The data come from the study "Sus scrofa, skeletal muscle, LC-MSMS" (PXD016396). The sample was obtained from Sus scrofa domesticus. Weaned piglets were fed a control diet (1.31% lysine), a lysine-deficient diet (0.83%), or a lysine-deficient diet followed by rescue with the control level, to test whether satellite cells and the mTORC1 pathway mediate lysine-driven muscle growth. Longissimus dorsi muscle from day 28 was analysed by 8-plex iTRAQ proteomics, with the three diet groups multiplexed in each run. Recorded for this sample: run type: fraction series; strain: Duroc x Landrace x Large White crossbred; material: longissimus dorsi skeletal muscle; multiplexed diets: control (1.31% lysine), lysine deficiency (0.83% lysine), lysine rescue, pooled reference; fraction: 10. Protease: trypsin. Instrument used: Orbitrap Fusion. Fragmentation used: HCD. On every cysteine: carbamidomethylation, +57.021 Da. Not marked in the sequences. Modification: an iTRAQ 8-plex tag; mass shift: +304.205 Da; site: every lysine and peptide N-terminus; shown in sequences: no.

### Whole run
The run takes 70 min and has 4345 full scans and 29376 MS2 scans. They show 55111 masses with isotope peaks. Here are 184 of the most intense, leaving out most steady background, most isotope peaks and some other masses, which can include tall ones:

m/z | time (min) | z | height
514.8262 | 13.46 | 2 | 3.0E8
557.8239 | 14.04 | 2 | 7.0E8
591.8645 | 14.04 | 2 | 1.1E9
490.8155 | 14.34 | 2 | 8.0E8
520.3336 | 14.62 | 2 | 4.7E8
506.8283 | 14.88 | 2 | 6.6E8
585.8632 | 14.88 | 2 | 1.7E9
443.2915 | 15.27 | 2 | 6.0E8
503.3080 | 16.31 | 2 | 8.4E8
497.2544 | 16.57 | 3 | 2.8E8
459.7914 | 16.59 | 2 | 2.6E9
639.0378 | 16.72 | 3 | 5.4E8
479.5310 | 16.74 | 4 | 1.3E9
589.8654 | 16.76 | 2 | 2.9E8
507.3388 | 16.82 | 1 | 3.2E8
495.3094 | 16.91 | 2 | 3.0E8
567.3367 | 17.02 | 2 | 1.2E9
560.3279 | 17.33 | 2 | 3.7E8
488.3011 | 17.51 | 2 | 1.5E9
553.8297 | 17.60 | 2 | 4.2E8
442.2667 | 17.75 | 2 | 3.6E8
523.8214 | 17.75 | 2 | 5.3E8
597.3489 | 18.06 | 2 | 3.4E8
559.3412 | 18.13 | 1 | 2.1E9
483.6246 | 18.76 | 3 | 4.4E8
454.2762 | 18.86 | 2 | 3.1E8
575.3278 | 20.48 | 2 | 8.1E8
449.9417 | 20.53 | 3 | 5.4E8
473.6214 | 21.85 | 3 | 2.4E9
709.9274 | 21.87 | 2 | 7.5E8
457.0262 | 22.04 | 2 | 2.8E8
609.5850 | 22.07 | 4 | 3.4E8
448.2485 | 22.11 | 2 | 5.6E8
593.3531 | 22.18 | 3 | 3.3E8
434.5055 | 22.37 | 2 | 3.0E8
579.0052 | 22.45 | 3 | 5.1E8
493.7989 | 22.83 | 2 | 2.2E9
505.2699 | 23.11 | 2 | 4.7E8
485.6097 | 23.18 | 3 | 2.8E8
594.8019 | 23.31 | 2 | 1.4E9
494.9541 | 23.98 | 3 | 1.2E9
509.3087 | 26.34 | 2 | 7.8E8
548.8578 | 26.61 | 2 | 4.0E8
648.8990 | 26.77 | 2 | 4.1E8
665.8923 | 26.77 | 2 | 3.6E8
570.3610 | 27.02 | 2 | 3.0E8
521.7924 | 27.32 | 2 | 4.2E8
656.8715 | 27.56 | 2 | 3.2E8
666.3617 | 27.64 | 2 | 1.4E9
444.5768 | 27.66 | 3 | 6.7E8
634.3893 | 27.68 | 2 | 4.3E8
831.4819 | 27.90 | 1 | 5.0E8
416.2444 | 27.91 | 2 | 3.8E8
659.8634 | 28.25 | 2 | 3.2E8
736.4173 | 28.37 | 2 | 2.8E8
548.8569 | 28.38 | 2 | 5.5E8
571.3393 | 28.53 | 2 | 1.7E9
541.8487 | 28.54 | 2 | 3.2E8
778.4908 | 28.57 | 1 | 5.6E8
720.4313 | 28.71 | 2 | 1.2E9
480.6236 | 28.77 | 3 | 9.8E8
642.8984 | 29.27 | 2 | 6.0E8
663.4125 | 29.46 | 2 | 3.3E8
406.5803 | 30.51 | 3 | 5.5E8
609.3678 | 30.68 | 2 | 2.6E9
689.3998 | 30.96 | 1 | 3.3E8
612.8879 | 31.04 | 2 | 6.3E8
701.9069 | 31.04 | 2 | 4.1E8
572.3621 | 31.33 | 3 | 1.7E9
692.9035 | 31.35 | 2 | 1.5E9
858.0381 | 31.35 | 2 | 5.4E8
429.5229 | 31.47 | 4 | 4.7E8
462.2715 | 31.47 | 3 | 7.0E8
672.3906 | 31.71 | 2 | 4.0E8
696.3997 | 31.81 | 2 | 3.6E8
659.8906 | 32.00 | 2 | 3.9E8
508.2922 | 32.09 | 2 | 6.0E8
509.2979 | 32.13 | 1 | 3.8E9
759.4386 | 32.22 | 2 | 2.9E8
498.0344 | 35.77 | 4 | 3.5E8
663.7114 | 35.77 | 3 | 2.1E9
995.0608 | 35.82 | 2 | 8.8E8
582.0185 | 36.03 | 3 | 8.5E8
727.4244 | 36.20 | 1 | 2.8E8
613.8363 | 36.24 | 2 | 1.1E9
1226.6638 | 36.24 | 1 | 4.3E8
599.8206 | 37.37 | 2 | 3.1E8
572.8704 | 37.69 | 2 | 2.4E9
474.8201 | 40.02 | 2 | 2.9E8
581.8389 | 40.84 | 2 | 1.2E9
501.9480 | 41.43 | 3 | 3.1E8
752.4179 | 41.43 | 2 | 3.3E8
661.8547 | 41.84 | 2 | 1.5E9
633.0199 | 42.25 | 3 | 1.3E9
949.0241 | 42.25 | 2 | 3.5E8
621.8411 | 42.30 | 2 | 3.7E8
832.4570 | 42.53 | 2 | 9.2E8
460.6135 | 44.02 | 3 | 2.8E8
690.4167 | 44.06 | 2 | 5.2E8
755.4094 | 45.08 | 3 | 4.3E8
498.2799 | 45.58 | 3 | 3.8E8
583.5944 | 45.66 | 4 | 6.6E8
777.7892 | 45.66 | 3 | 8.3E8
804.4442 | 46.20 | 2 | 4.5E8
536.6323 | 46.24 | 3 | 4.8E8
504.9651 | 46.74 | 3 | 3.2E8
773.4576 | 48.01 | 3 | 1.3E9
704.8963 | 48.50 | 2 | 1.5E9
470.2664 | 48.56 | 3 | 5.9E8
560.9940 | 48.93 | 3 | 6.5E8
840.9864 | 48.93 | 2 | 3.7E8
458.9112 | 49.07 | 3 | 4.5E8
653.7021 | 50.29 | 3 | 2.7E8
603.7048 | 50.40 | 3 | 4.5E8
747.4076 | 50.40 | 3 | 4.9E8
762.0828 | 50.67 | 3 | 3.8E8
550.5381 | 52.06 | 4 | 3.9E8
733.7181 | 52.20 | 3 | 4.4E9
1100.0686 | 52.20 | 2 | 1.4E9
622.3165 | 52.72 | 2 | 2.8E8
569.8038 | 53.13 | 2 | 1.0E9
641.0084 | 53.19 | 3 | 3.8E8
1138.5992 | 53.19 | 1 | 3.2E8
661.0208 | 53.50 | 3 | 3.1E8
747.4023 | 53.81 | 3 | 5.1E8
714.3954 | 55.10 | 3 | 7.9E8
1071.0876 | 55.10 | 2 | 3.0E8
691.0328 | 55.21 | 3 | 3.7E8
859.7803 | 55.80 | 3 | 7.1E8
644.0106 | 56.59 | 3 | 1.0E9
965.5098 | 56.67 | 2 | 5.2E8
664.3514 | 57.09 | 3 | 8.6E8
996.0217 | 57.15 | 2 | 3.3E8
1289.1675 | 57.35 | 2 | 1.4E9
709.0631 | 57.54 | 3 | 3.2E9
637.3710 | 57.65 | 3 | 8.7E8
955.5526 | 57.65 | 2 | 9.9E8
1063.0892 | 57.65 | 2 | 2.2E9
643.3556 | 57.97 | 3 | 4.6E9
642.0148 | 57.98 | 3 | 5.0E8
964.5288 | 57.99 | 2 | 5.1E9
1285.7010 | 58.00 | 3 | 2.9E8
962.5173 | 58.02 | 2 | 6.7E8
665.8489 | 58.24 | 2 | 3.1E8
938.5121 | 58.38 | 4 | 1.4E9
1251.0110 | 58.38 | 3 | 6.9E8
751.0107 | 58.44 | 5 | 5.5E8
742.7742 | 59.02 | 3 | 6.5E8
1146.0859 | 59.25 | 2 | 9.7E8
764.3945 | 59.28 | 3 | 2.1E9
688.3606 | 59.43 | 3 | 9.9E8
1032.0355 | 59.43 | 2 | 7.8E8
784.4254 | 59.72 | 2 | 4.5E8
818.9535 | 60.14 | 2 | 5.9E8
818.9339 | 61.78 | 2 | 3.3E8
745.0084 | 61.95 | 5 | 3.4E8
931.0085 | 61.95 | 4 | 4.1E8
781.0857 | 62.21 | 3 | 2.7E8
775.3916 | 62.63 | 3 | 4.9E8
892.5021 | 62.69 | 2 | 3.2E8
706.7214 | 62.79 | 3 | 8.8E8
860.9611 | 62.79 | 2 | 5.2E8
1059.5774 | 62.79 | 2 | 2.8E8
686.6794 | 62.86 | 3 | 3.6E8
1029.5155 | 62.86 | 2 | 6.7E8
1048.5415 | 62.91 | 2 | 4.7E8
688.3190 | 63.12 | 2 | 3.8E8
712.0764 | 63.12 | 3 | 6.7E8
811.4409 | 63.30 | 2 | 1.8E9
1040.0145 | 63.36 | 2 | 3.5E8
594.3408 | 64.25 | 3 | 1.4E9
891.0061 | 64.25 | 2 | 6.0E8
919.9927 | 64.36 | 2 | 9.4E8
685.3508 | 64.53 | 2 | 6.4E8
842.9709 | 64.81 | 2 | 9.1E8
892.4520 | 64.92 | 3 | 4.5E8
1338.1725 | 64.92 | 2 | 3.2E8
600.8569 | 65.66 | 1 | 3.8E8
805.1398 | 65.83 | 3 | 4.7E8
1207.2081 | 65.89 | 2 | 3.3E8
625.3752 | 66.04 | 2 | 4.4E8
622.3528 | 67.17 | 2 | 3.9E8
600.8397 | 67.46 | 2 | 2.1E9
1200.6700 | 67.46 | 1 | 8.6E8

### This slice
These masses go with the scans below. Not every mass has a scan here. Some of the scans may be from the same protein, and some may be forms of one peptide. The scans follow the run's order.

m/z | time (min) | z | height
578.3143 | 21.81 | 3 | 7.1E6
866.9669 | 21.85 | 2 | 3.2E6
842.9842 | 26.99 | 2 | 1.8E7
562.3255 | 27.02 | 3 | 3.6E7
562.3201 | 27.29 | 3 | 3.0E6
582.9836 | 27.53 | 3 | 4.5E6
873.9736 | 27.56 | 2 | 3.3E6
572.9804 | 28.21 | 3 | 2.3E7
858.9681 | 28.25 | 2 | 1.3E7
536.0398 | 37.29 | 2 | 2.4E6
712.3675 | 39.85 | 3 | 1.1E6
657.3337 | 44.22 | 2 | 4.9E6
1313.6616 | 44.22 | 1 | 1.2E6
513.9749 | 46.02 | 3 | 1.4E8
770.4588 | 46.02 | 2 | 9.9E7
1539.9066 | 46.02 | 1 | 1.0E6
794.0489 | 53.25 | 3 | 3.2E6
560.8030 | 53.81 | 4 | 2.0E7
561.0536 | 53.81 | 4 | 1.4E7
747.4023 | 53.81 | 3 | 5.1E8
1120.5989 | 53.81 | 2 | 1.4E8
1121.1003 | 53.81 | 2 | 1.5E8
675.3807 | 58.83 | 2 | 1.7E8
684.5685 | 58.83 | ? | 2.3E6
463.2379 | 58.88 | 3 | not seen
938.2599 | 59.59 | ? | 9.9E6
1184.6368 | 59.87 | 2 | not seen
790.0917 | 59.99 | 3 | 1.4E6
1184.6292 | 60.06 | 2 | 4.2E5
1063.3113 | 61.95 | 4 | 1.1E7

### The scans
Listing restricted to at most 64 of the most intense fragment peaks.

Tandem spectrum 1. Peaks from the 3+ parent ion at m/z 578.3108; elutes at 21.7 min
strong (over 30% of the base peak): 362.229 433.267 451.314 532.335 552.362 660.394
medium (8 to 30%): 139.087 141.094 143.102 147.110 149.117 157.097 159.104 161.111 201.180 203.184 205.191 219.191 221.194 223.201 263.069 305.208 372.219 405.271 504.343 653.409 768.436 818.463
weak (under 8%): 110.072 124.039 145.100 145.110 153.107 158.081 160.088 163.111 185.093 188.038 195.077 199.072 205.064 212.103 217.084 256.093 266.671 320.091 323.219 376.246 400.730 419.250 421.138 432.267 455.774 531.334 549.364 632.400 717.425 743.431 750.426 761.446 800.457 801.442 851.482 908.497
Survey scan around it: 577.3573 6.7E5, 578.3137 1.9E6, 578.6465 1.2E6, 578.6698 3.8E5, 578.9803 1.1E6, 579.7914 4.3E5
Interpretation: GAVQTGM[Oxidation]DTTK
Confidence: almost certain, 99%
Ion assignments: 433.267 b2; 532.335 b3; 451.314 y1; 552.362 y2; 660.394 b4; 362.229 b1; 405.271 a2; 653.409 y3; 504.343 a3; 768.436 y4; 818.463 b6; 263.069 int M[Oxidation]D; 750.426 y4-H2O; 421.138 int TGM[Oxidation]D; 761.446 b5; 632.400 a4; 908.497 y6-CH4SO; 205.064 int GM[Oxidation]; 743.431 b5-H2O; 801.442 b6-NH3; 320.091 int GM[Oxidation]D; 800.457 b6-H2O

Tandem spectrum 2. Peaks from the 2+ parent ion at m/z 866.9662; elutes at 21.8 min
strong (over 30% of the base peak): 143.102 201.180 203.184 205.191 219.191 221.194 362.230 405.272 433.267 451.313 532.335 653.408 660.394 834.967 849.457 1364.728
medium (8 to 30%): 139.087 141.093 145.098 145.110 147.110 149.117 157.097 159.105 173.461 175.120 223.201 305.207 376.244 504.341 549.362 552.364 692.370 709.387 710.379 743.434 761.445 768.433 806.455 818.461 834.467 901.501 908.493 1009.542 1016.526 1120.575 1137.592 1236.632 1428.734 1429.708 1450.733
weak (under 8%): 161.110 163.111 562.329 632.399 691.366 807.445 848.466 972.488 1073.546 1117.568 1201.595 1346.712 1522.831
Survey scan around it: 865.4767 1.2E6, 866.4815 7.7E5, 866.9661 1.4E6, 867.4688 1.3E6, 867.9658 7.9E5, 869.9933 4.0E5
The same neutral mass as scan 1, at another charge and at about the same time. Shared peaks include that scan's b3, b4, b5, b6, y1, y2, y3 and y4.
Interpretation: GAVQTGM[Oxidation]DTTK
Confidence: almost certain, 99%
Ion assignments: 433.267 b2; 834.967 precursor-CH4SO++; 532.335 b3; 362.230 b1; 660.394 b4; 451.313 y1; 405.272 a2; 653.408 y3; 504.341 a3; 1016.526 b8-CH4SO; 552.364 y2; 761.445 b5; 908.493 y6-CH4SO; 1009.542 y7-CH4SO; 818.461 b6; 768.433 y4; 1137.592 y8-CH4SO; 743.434 b5-H2O; 901.501 b7-CH4SO; 1073.546 y7; 632.399 a4; 1201.595 y8; 972.488 y6; 1117.568 b9-CH4SO

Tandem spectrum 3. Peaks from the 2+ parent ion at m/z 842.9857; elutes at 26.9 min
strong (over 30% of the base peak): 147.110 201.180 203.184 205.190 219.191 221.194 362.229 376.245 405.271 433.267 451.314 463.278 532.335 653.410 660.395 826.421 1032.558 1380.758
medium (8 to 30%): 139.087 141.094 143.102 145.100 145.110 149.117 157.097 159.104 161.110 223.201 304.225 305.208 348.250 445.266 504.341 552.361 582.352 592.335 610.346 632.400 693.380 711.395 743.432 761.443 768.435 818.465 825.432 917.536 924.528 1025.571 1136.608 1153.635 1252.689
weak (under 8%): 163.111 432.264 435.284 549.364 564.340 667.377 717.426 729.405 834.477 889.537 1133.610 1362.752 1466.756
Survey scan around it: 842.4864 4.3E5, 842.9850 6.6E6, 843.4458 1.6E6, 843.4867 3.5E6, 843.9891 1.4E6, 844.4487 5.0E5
Interpretation: GAVQTGVDTTK
Confidence: almost certain, 99%
Ion assignments: 433.267 b2; 532.335 b3; 362.229 b1; 660.395 b4; 451.314 y1; 653.410 y3; 405.271 a2; 1032.558 b8; 818.465 b6; 504.341 a3; 917.536 b7; 768.435 y4; 552.361 y2; 761.443 b5; 1025.571 y7; 924.528 y6; 1252.689 y9; 1153.635 y8; 157.097 int GV; 743.432 b5-H2O; 1136.608 y8-NH3; 632.400 a4; 889.537 a7; 834.477 precursor-NH3++; 1133.610 b9

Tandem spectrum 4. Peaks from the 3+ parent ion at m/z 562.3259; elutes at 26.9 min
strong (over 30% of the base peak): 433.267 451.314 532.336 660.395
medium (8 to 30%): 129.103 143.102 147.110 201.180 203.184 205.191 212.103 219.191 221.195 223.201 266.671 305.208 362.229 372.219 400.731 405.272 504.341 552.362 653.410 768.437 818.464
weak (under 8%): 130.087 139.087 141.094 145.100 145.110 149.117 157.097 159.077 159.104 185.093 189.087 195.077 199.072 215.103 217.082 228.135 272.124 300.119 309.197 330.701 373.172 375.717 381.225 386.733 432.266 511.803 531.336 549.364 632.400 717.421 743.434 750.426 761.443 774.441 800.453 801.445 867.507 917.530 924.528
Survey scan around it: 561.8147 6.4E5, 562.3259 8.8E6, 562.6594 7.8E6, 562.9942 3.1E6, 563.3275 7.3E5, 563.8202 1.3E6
The same neutral mass as scan 3, in a different charge state and at about the same time. Recurring here: scan 3's b5, b6, b7, y1, y2, y3, y4 and y6.
Interpretation: GAVQTGVDTTK
Confidence: almost certain, 99%
Ion assignments: 433.267 b2; 532.336 b3; 451.314 y1; 660.395 b4; 818.464 b6; 552.362 y2; 362.229 b1; 768.437 y4; 405.272 a2; 653.410 y3; 504.341 a3; 129.103 int GV-CO; 157.097 int GV; 750.426 y4-H2O; 800.453 b6-H2O; 801.445 b6-NH3; 217.082 int DT; 159.077 int TG; 761.443 b5; 272.124 int GVD; 189.087 int DT-CO; 632.400 a4; 373.172 int TGVD; 375.717 y4-H2O++; 743.434 b5-H2O; 917.530 b7; 924.528 y6; 228.135 int VQ; 199.072 int DT-H2O; 215.103 int VD; 867.507 y5

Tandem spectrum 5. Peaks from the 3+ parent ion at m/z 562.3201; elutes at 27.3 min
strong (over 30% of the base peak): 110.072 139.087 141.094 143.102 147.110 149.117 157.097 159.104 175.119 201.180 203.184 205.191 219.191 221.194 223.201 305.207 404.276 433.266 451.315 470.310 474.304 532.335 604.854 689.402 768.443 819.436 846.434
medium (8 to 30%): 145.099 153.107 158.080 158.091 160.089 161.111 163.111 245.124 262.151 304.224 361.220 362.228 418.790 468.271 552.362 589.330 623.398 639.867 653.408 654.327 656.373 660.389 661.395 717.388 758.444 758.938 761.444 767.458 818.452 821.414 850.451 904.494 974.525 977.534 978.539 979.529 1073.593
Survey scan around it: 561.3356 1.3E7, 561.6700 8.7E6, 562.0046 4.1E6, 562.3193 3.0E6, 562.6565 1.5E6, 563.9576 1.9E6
Same precursor as scan 4 and at about the same time. Shared peaks include that scan's b3, b4, b5, b6, y1, y2, y3 and y4.
Interpretation: GAVQTGVDTTK
Confidence: highly likely, 90%
Ion assignments: 433.266 b2; 451.315 y1; 532.335 b3; 768.443 y4; 818.452 b6; 761.444 b5; 660.389 b4; 362.228 b1; 552.362 y2; 653.408 y3

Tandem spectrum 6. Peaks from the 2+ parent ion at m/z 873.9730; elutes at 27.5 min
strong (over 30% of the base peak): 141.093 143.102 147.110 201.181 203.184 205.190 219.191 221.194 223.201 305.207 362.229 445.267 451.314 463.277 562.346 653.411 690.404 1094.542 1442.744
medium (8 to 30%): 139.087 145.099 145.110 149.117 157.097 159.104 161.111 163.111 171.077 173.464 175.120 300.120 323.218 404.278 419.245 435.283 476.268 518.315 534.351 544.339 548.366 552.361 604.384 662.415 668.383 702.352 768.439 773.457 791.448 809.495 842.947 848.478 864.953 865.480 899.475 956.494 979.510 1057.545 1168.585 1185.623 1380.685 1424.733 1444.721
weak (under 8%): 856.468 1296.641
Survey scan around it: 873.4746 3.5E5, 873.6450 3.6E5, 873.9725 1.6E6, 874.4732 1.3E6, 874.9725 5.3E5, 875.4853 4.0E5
Interpretation: GTVQTGMDTTK
Confidence: almost certain, 99%
Ion assignments: 690.404 b4; 463.277 b2; 362.229 b1; 451.314 y1; 562.346 b3; 1094.542 b8; 653.411 y3; 445.267 b2-H2O; 534.351 a3; 848.478 b6; 1057.545 y7; 956.494 y6; 435.283 a2; 552.361 y2; 791.448 b5; 864.953 precursor-H2O++; 544.339 b3-H2O; 768.439 y4; 979.510 b7; 1185.623 y8; 773.457 b5-H2O; 1168.585 y8-NH3; 899.475 y5; 1296.641 b10

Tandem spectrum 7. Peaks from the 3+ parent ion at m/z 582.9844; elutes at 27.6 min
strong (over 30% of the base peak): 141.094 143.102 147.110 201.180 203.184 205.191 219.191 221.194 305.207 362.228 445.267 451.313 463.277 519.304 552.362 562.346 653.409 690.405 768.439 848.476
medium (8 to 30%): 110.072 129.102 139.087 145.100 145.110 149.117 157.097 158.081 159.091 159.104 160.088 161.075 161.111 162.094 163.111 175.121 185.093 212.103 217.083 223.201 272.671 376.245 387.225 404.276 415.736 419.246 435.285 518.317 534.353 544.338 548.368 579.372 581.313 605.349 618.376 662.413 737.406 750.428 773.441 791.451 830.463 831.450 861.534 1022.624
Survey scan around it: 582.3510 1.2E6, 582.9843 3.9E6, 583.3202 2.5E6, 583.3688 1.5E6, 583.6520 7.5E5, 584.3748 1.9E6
Same neutral mass as scan 6, at another charge and at about the same time. Shared peaks include scan 6's b3, b4, b5, b6, y1, y2, y3 and y4.
Interpretation: GTVQTGMDTTK
Confidence: almost certain, 99%
Ion assignments: 451.313 y1; 463.277 b2; 562.346 b3; 445.267 b2-H2O; 552.362 y2; 690.405 b4; 848.476 b6; 653.409 y3; 362.228 b1; 768.439 y4; 534.353 a3; 544.338 b3-H2O; 435.285 a2; 773.441 b5-H2O; 750.428 y4-H2O; 830.463 b6-H2O; 791.451 b5; 831.450 b6-NH3; 662.413 a4

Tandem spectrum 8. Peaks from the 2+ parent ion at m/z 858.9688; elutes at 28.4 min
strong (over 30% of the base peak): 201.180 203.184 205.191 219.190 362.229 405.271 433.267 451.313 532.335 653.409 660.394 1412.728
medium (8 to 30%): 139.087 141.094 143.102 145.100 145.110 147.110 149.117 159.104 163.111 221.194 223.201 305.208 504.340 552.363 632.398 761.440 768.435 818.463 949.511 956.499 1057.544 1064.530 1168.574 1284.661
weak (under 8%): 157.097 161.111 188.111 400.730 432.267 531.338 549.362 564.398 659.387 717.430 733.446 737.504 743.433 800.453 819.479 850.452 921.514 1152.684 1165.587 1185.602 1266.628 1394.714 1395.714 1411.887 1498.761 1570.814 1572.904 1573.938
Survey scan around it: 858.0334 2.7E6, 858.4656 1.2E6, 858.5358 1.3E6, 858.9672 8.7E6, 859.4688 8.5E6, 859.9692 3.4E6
Compared with scan 1, the neutral mass is about 15.99 Da lighter. The peaks in common include scan 1's b3, b4, b5, b6, y1, y2, y3 and y4.
Interpretation: GAVQTGMDTTK
Confidence: almost certain, 99%
Ion assignments: 433.267 b2; 362.229 b1; 532.335 b3; 660.394 b4; 451.313 y1; 405.271 a2; 653.409 y3; 1064.530 b8; 504.340 a3; 818.463 b6; 761.440 b5; 552.363 y2; 956.499 y6; 1057.544 y7; 768.435 y4; 949.511 b7; 632.398 a4; 1168.574 y8-NH3; 1284.661 y9; 743.433 b5-H2O; 1185.602 y8; 1165.587 b9; 800.453 b6-H2O; 850.452 precursor-NH3++; 1266.628 b10; 733.446 a5

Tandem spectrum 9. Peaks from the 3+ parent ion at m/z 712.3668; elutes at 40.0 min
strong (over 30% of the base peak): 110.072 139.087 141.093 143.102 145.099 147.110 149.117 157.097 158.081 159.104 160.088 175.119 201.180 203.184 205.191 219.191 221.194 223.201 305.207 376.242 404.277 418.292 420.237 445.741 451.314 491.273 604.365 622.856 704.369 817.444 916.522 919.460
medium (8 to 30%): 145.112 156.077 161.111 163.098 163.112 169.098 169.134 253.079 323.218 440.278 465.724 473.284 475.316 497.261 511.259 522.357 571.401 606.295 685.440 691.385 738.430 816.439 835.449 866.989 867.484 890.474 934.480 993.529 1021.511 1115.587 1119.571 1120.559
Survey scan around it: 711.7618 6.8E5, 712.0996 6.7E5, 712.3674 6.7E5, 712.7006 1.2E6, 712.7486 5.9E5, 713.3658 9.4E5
Interpretation: DAISSGMANM[Oxidation]VDTAK
Confidence: about even, 45%
Competing matches: DAISSGM[Oxidation]ANMVDTAK, about even, 40%
Ion assignments for the first candidate: 451.314 y1; 817.444 b6-H2O; 491.273 b2; 420.237 b1; 604.365 b3; 738.430 y4; 522.357 y2; 835.449 b6; 691.385 b4

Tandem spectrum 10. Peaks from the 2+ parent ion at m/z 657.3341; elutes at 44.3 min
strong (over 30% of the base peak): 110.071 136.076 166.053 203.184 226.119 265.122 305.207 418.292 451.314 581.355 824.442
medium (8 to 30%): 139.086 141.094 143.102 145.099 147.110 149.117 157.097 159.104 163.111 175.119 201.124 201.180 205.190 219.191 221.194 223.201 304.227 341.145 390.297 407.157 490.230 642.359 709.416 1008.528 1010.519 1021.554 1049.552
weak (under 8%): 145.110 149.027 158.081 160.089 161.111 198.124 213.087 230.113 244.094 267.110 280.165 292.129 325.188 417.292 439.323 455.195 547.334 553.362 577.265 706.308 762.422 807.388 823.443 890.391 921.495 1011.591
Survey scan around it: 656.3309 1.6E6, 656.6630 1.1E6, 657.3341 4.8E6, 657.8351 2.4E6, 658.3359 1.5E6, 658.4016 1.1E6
Interpretation: IYQDPQVM[Oxidation]
Confidence: almost certain, 99%
Ion assignments: 418.292 b1; 824.442 b4; 166.053 y1; 265.122 y2; 226.119 int PQ; 136.076 Y immonium; 581.355 b2; 709.416 b3; 201.124 y2-CH4SO; 390.297 a1; 1049.552 b6; 490.230 y4; 407.157 int YQD; 341.145 int QDP; 1021.554 a6; 325.188 int PQV; 553.362 a2; 213.087 int DP; 198.124 int PQ-CO; 921.495 b5; 244.094 int QD; 292.129 int YQ

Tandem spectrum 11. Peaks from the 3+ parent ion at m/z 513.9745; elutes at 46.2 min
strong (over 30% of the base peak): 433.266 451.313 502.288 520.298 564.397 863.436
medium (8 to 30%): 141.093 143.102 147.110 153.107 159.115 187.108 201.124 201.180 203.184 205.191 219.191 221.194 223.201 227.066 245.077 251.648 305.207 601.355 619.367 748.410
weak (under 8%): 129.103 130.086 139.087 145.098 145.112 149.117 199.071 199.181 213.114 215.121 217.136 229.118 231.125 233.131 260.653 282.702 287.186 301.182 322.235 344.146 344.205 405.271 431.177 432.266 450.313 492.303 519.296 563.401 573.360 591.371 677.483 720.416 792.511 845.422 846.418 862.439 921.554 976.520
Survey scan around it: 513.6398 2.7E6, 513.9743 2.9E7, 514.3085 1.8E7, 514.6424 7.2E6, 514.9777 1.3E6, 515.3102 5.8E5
Interpretation: QSVEDILK
Confidence: almost certain, 99%
Ion assignments: 451.313 y1; 863.436 b5; 433.266 b1; 564.397 y2; 520.298 b2; 502.288 b2-H2O; 619.367 b3; 748.410 b4; 201.124 int VE-CO; 601.355 b3-H2O; 227.066 int ED-H2O; 245.077 int ED; 187.108 int SV; 976.520 b6; 591.371 a3; 492.303 a2; 405.271 a1; 229.118 int VE; 677.483 y3; 792.511 y4; 431.177 int SVED; 846.418 b5-NH3; 282.702 y2++; 845.422 b5-H2O; 921.554 y5; 720.416 a4

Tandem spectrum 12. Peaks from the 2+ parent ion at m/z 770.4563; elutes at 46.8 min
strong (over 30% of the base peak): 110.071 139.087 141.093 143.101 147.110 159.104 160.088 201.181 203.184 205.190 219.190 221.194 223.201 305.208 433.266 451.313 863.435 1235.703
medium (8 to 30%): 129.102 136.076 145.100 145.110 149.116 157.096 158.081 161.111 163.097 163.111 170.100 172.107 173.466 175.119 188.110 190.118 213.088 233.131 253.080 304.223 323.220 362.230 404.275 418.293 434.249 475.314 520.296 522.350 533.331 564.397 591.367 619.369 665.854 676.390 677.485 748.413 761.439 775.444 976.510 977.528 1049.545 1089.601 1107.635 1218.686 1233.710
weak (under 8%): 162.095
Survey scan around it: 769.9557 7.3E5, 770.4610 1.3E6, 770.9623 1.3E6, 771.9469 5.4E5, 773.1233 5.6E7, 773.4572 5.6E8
The same neutral mass as scan 11, at another charge. The peaks in common include scan 11's b2, b3, b4, b5, b6, y1, y2 and y3.
Interpretation: QSVEDILK
Confidence: almost certain, 99%
Ion assignments: 451.313 y1; 863.435 b5; 433.266 b1; 305.208 cleaved tag; 976.510 b6; 564.397 y2; 520.296 b2; 1089.601 b7; 748.413 b4; 1107.635 y7; 619.369 b3; 677.485 y3; 591.367 a3; 761.439 precursor-H2O++

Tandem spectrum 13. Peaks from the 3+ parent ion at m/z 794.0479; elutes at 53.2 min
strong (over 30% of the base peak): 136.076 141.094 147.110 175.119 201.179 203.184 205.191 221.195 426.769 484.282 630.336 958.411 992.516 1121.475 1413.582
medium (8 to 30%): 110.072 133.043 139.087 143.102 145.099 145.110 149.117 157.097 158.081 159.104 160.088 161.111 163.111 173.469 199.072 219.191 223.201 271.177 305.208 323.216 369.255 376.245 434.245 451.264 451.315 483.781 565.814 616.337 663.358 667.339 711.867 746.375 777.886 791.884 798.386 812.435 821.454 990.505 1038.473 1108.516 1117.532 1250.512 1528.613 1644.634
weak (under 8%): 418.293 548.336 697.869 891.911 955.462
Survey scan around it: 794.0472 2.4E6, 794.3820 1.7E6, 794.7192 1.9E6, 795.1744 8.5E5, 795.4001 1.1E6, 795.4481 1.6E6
Interpretation: KDDYEYCMSEYLR
Confidence: almost certain, 99%
Ion assignments: 484.282 b3++; 175.119 y1; 136.076 Y immonium; 426.769 b2++; 630.336 b5++; 1121.475 y8; 958.411 y7; 1413.582 y10; 798.386 y6; 369.255 b1++; 667.339 y5; 451.264 y3; 1038.473 b11-NH3++; 791.884 b7++; 1528.613 y11; 711.867 b6++; 1250.512 y9; 565.814 b4++; 271.177 y2-NH3; 434.245 y3-NH3; 133.043 C(cam) immonium; 891.911 b9-H2O++

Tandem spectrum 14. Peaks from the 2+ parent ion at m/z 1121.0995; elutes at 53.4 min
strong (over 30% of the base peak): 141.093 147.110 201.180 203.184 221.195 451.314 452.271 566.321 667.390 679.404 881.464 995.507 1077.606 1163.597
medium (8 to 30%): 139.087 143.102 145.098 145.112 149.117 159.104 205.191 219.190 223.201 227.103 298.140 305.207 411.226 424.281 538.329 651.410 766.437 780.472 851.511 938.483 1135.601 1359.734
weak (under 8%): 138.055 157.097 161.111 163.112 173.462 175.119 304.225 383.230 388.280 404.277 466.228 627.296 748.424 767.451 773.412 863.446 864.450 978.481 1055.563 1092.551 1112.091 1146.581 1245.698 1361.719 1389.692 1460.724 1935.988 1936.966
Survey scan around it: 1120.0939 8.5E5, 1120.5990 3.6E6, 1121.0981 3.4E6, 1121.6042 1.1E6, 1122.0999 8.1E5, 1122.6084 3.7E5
Interpretation: FNISN[Deamidated]GGPAPEAITDK with an M+1 precursor
Confidence: highly likely, 90%
Ion assignments: 566.321 b2; 451.314 y1; 881.464 b5; 679.404 b3; 667.390 y3; 1163.597 b9; 995.507 b7; 1077.606 y7; 298.140 int APE; 651.410 a3; 424.281 a1; 227.103 int PE; 1135.601 a9; 766.437 b4; 1359.734 y11; 938.483 b6; 851.511 y5; 780.472 y4; 538.329 a2; 1092.551 b8; 1389.692 b11; 748.424 b4-H2O; 864.450 b5-H2O iso1; 627.296 int PEAITD; 1245.698 y9; 1460.724 b12; 978.481 b7-NH3; 466.228 int PAPEA; 1112.091 precursor-NH3++; 863.446 b5-H2O

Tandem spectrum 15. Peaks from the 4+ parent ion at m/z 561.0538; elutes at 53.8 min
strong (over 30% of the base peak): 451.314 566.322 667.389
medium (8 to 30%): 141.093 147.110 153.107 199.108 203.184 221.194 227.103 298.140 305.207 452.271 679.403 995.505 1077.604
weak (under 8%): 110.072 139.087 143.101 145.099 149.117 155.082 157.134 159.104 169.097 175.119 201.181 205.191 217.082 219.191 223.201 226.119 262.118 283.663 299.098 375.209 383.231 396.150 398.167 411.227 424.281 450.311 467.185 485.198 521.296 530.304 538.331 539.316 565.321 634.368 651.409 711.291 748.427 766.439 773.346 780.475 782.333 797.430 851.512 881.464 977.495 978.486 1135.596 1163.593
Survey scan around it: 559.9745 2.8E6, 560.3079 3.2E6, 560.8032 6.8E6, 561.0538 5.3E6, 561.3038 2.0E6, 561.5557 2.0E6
Interpretation: FNISN[Deamidated]GGPAPEAITDK with an M+1 precursor
Confidence: highly likely, 90%
Ion assignments: 566.322 b2; 451.314 y1; 667.389 y3; 227.103 int PE; 298.140 int APE; 679.403 b3; 199.108 int PE-CO; 1077.604 y7; 995.505 b7; 1163.593 b9; 538.331 a2; 651.409 a3; 780.475 y4; 851.512 y5; 424.281 a1; 766.439 b4; 748.427 b4-H2O; 977.495 b7-H2O; 155.082 int GP; 169.097 int PA; 881.464 b5; 226.119 int GPA; 217.082 int TD; 1135.596 a9; 530.304 y7-H2O++; 978.486 b7-NH3

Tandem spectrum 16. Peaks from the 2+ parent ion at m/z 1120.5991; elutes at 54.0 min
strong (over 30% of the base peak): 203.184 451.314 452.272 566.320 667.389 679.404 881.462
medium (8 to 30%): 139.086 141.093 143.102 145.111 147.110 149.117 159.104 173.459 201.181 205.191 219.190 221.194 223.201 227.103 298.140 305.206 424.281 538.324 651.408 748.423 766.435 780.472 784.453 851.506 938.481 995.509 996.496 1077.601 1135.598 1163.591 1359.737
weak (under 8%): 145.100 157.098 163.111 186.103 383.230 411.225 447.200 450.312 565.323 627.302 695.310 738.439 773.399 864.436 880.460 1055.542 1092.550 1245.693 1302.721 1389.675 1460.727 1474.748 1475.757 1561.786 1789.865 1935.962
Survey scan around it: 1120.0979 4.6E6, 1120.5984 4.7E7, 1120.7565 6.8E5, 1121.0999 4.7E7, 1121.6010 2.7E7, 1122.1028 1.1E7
Interpretation: FNISN[Deamidated]GGPAPEAITDK
Confidence: almost certain, 99%
Ion assignments: 566.320 b2; 881.462 b5; 451.314 y1; 452.272 b1; 679.404 b3; 667.389 y3; 1077.601 y7; 1163.591 b9; 1359.737 y11; 651.408 a3; 766.435 b4; 298.140 int APE; 995.509 b7; 424.281 a1; 851.506 y5; 227.103 int PE; 938.481 b6; 780.472 y4; 748.423 b4-H2O; 1135.598 a9; 538.324 a2; 1245.693 y9; 1302.721 y10; 1460.727 b12; 1389.675 b11; 864.436 b5-NH3; 1475.757 y12 iso1; 1561.786 y13; 738.439 a4; 1789.865 b15; 1474.748 y12; 1092.550 b8

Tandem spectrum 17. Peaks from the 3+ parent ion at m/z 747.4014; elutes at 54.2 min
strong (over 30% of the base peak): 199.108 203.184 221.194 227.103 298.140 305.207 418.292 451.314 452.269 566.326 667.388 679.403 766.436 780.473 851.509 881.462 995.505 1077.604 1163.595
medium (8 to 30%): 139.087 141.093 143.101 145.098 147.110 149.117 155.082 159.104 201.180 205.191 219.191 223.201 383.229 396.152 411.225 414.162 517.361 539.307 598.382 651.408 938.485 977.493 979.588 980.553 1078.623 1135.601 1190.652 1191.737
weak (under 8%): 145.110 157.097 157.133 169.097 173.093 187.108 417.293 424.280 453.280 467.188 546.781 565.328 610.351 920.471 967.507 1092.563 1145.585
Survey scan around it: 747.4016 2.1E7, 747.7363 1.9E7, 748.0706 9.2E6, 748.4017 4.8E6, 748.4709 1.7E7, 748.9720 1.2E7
The same neutral mass as scan 16, in a different charge state and at about the same time. Recurring here: scan 16's b7, b8, b9, y1, y3, y4, y5 and y7.
Interpretation: FNISN[Deamidated]GGPAPEAITDK
Confidence: almost certain, 99%
Ion assignments: 667.388 y3; 566.326 b2; 227.103 int PE; 451.314 y1; 298.140 int APE; 995.505 b7; 1163.595 b9; 679.403 b3; 199.108 int PE-CO; 881.462 b5; 780.473 y4; 851.509 y5; 1077.604 y7; 766.436 b4; 1135.601 a9; 651.408 a3; 938.485 b6; 539.307 y7++; 977.493 b7-H2O; 980.553 y6; 411.225 int PEAI; 155.082 int GP; 1145.585 b9-H2O; 1092.563 b8; 424.280 a1; 920.471 b6-H2O; 967.507 a7; 169.097 int PA

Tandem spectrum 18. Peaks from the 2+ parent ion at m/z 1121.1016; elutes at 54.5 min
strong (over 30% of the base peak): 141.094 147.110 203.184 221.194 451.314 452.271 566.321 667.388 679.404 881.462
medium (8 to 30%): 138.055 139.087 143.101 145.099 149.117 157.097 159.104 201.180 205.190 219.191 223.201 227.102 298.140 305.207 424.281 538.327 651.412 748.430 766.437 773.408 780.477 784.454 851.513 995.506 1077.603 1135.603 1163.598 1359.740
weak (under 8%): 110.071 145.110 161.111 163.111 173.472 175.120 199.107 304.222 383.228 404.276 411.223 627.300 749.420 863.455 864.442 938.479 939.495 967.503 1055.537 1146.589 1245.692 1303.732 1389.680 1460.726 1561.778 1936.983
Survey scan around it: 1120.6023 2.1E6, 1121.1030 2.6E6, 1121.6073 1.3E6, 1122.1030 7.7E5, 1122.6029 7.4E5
Interpretation: FNISN[Deamidated]GGPAPEAITDK with an M+1 precursor
Confidence: highly likely, 90%
Ion assignments: 566.321 b2; 451.314 y1; 881.462 b5; 679.404 b3; 667.388 y3; 1077.603 y7; 766.437 b4; 651.412 a3; 1163.598 b9; 1359.740 y11; 298.140 int APE; 995.506 b7; 424.281 a1; 851.513 y5; 227.102 int PE; 538.327 a2; 748.430 b4-H2O; 780.477 y4; 1135.603 a9; 863.455 b5-H2O; 938.479 b6; 1389.680 b11; 1245.692 y9; 411.223 int PEAI; 864.442 b5-NH3; 1460.726 b12; 967.503 a7; 749.420 b4-NH3; 1561.778 y13; 199.107 int PE-CO

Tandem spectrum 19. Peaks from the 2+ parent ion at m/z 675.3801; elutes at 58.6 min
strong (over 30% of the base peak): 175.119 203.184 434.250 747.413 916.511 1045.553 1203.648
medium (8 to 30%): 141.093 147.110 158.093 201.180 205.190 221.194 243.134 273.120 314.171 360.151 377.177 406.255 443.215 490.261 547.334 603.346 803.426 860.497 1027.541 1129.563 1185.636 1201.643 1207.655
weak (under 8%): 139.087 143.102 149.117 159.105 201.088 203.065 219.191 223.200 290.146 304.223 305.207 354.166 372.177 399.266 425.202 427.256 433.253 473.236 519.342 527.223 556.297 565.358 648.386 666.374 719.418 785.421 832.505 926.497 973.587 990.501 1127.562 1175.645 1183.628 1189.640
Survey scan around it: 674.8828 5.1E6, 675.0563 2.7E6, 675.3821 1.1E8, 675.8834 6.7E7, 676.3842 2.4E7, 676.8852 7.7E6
Interpretation: ELEALISDR
Confidence: almost certain, 99%
Ion assignments: 175.119 y1; 434.250 b1; 916.511 y8; 747.413 b4; 860.497 b5; 803.426 y7; 314.171 int LEA; 360.151 y3-NH3; 547.334 b2; 158.093 y1-NH3; 377.177 y3; 603.346 y5; 490.261 y4; 273.120 y2-NH3; 406.255 a1; 243.134 int LE; 427.256 int LEAL; 666.374 precursor-H2O++; 201.088 int EA; 785.421 y7-H2O; 473.236 y4-NH3; 1175.645 b8; 519.342 a2; 290.146 y2; 832.505 a5; 719.418 a4; 973.587 b6; 203.065 int SD; 648.386 a3

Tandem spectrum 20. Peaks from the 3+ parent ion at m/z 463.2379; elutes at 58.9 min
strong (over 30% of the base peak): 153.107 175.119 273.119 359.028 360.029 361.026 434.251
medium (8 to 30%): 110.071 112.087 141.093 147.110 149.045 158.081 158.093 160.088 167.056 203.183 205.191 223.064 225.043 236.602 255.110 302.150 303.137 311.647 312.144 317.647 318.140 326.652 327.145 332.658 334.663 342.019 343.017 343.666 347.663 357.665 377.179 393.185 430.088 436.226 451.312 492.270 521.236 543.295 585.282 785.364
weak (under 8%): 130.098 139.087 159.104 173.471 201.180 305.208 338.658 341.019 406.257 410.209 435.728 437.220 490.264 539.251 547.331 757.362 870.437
Relative to scan 19, the neutral mass is about 37.95 Da heavier. Shared peaks include scan 19's y1, y3 and y4. Shifted by that mass: scan 19's b2 to 585.282, b4 to 785.364.
Interpretation: ELEALISDR with a calcium ion in place of two protons (+37.947 Da); the site is not settled
Confidence: highly likely, 90%
Ion assignments: 175.119 y1; 273.119 y2-NH3; 785.364 b4; 585.282 b2; 158.093 y1-NH3; 112.087 R-NH3 immonium; 377.179 y3; 490.264 y4

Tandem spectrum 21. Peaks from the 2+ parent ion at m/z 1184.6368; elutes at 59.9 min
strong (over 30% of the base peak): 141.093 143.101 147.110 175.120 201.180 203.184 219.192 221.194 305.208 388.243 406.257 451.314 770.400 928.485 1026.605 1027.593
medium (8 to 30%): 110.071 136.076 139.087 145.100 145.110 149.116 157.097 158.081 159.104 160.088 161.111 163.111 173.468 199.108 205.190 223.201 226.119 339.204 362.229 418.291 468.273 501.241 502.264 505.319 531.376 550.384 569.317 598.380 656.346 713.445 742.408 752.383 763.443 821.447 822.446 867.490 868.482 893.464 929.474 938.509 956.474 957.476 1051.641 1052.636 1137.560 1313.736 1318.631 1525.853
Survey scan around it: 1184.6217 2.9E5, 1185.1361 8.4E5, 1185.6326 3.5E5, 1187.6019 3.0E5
Interpretation: TYSNWPTYPQLYVK
Confidence: almost certain, 99%
Ion assignments: 451.314 y1; 770.400 b4; 406.257 b1; 957.476 b5 iso1; 956.474 b5; 136.076 Y immonium; 339.204 int PQL; 1052.636 y6 iso1; 1051.641 y6; 550.384 y2; 569.317 b2; 713.445 y3; 502.264 int YPQL; 1137.560 b7-NH3; 752.383 b4-H2O; 656.346 b3

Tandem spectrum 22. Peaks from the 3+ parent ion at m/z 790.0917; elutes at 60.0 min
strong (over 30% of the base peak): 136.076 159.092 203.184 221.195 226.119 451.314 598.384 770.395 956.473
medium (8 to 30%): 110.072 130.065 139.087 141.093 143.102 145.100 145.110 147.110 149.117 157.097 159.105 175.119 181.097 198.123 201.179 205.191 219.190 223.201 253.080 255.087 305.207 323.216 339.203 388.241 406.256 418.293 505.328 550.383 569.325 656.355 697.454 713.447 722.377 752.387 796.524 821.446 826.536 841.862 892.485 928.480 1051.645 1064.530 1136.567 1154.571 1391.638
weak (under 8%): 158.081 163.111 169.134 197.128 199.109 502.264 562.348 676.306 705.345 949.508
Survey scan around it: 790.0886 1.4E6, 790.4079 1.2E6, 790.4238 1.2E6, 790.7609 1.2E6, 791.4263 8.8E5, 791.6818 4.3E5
Same neutral mass as scan 21, in a different charge state and at about the same time. Recurring here: scan 21's b2, b3, b4, b5, y1, y2, y3 and y6.
Interpretation: TYSNWPTYPQLYVK
Confidence: almost certain, 99%
Ion assignments: 451.314 y1; 136.076 Y immonium; 770.395 b4; 159.092 W immonium; 226.119 int PQ; 956.473 b5; 550.383 y2; 713.447 y3; 928.480 a5; 406.256 b1; 1051.645 y6; 339.203 int PQL; 826.536 y4; 1136.567 b7-H2O; 181.097 int PT-H2O; 569.325 b2; 656.355 b3; 752.387 b4-H2O; 1154.571 b7; 198.123 int PQ-CO; 199.109 int PT; 502.264 int YPQL

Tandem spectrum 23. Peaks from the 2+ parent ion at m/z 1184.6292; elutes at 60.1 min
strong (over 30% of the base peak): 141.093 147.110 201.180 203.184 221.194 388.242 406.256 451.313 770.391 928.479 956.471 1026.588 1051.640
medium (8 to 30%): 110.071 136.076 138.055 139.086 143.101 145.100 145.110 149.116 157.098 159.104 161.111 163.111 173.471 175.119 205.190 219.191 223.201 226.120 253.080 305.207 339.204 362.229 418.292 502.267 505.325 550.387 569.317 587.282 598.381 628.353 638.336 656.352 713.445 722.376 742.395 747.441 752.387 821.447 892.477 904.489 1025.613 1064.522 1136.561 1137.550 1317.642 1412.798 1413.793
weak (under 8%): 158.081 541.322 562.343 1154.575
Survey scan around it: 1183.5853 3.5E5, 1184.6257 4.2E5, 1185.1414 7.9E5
Same neutral mass as scan 22, at another charge and at about the same time. Shared peaks include that scan's b3, b4, b5, b7, y1, y2, y3 and y6.
Interpretation: TYSNWPTYPQLYVK
Confidence: almost certain, 99%
Ion assignments: 451.313 y1; 770.391 b4; 956.471 b5; 928.479 a5; 406.256 b1; 1051.640 y6; 136.076 Y immonium; 656.352 b3; 550.387 y2; 713.445 y3; 569.317 b2; 1136.561 b7-H2O; 1413.793 y9 iso1; 1317.642 b8; 742.395 a4; 752.387 b4-H2O; 1412.798 y9; 628.353 a3; 1137.550 b7-NH3; 587.282 int PTYPQ; 638.336 b3-H2O; 1154.575 b7; 541.322 a2

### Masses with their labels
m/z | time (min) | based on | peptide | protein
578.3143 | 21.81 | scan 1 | GAVQTGM[Oxidation]DTTK | Perilipin-4 (A0A8D1HU09)
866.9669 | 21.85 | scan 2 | GAVQTGM[Oxidation]DTTK | Perilipin-4 (A0A8D1HU09)
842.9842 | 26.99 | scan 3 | GAVQTGVDTTK | Perilipin-4 (A0A8D1HU09)
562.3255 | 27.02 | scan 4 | GAVQTGVDTTK | Perilipin-4 (A0A8D1HU09)
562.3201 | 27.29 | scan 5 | GAVQTGVDTTK | Perilipin-4 (A0A8D1HU09)
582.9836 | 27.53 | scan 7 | GTVQTGMDTTK | Perilipin-4 (A0A8D1HU09)
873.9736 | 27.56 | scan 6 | GTVQTGMDTTK | Perilipin-4 (A0A8D1HU09)
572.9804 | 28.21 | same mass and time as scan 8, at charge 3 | GAVQTGMDTTK | Perilipin-4 (A0A8D1HU09)
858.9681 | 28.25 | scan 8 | GAVQTGMDTTK | Perilipin-4 (A0A8D1HU09)
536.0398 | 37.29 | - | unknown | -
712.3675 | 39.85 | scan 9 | DAISSGMANM[Oxidation]VDTAK (site uncertain) | Perilipin-4 (A0A8D1HU09)
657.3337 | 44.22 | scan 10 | IYQDPQVM[Oxidation] | Phosphoglucomutase-1 (A0A480K2R3)
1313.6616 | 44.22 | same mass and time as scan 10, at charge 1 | IYQDPQVM[Oxidation] | Phosphoglucomutase-1 (A0A480K2R3)
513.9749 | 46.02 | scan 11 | QSVEDILK | Phosphoglucomutase-1 (A0A480K2R3)
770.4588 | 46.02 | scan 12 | QSVEDILK | Phosphoglucomutase-1 (A0A480K2R3)
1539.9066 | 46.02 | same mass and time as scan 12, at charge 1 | QSVEDILK | Phosphoglucomutase-1 (A0A480K2R3)
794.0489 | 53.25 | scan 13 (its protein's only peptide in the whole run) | KDDYEYCMSEYLR | Geranylgeranyl transferase type-2 subunit beta (A0A8D1U479) (rests on one peptide)
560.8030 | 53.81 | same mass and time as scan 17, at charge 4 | FNISN[Deamidated]GGPAPEAITDK | Phosphoglucomutase-1 (A0A480K2R3)
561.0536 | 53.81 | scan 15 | FNISN[Deamidated]GGPAPEAITDK with an M+1 precursor | Phosphoglucomutase-1 (A0A480K2R3)
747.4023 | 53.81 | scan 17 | FNISN[Deamidated]GGPAPEAITDK | Phosphoglucomutase-1 (A0A480K2R3)
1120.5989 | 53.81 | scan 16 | FNISN[Deamidated]GGPAPEAITDK | Phosphoglucomutase-1 (A0A480K2R3)
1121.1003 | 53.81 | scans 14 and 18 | FNISN[Deamidated]GGPAPEAITDK with an M+1 precursor | Phosphoglucomutase-1 (A0A480K2R3)
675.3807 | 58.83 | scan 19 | ELEALISDR | Phosphoglucomutase-1 (A0A480K2R3)
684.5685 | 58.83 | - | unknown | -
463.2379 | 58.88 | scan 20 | ELEALISDR and a calcium ion in place of two protons (+37.947 Da), position not fixed by the fragments | Phosphoglucomutase-1 (A0A480K2R3)
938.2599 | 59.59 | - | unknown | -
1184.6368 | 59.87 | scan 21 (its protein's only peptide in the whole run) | TYSNWPTYPQLYVK | Glutaredoxin 3 (A0A8D1IYL5) (rests on one peptide)
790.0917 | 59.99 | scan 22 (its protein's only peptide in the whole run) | TYSNWPTYPQLYVK | Glutaredoxin 3 (A0A8D1IYL5) (rests on one peptide)
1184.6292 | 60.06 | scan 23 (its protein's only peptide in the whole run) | TYSNWPTYPQLYVK | Glutaredoxin 3 (A0A8D1IYL5) (rests on one peptide)
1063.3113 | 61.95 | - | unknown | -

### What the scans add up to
- Scans 1, 2, 3, 4, 5, 6, 7, 8 and 9: 4 peptides of Perilipin-4 (A0A8D1HU09). These scans cover residues 104-118, 152-162, 251-261 and 845-855 of its 1899 residues.
- Scans 10, 11, 12, 14, 15, 16, 17, 18, 19 and 20: 4 peptides of Phosphoglucomutase-1 (A0A480K2R3). These scans cover residues 159-174, 435-442, 472-480 and 556-563 of its 590 residues.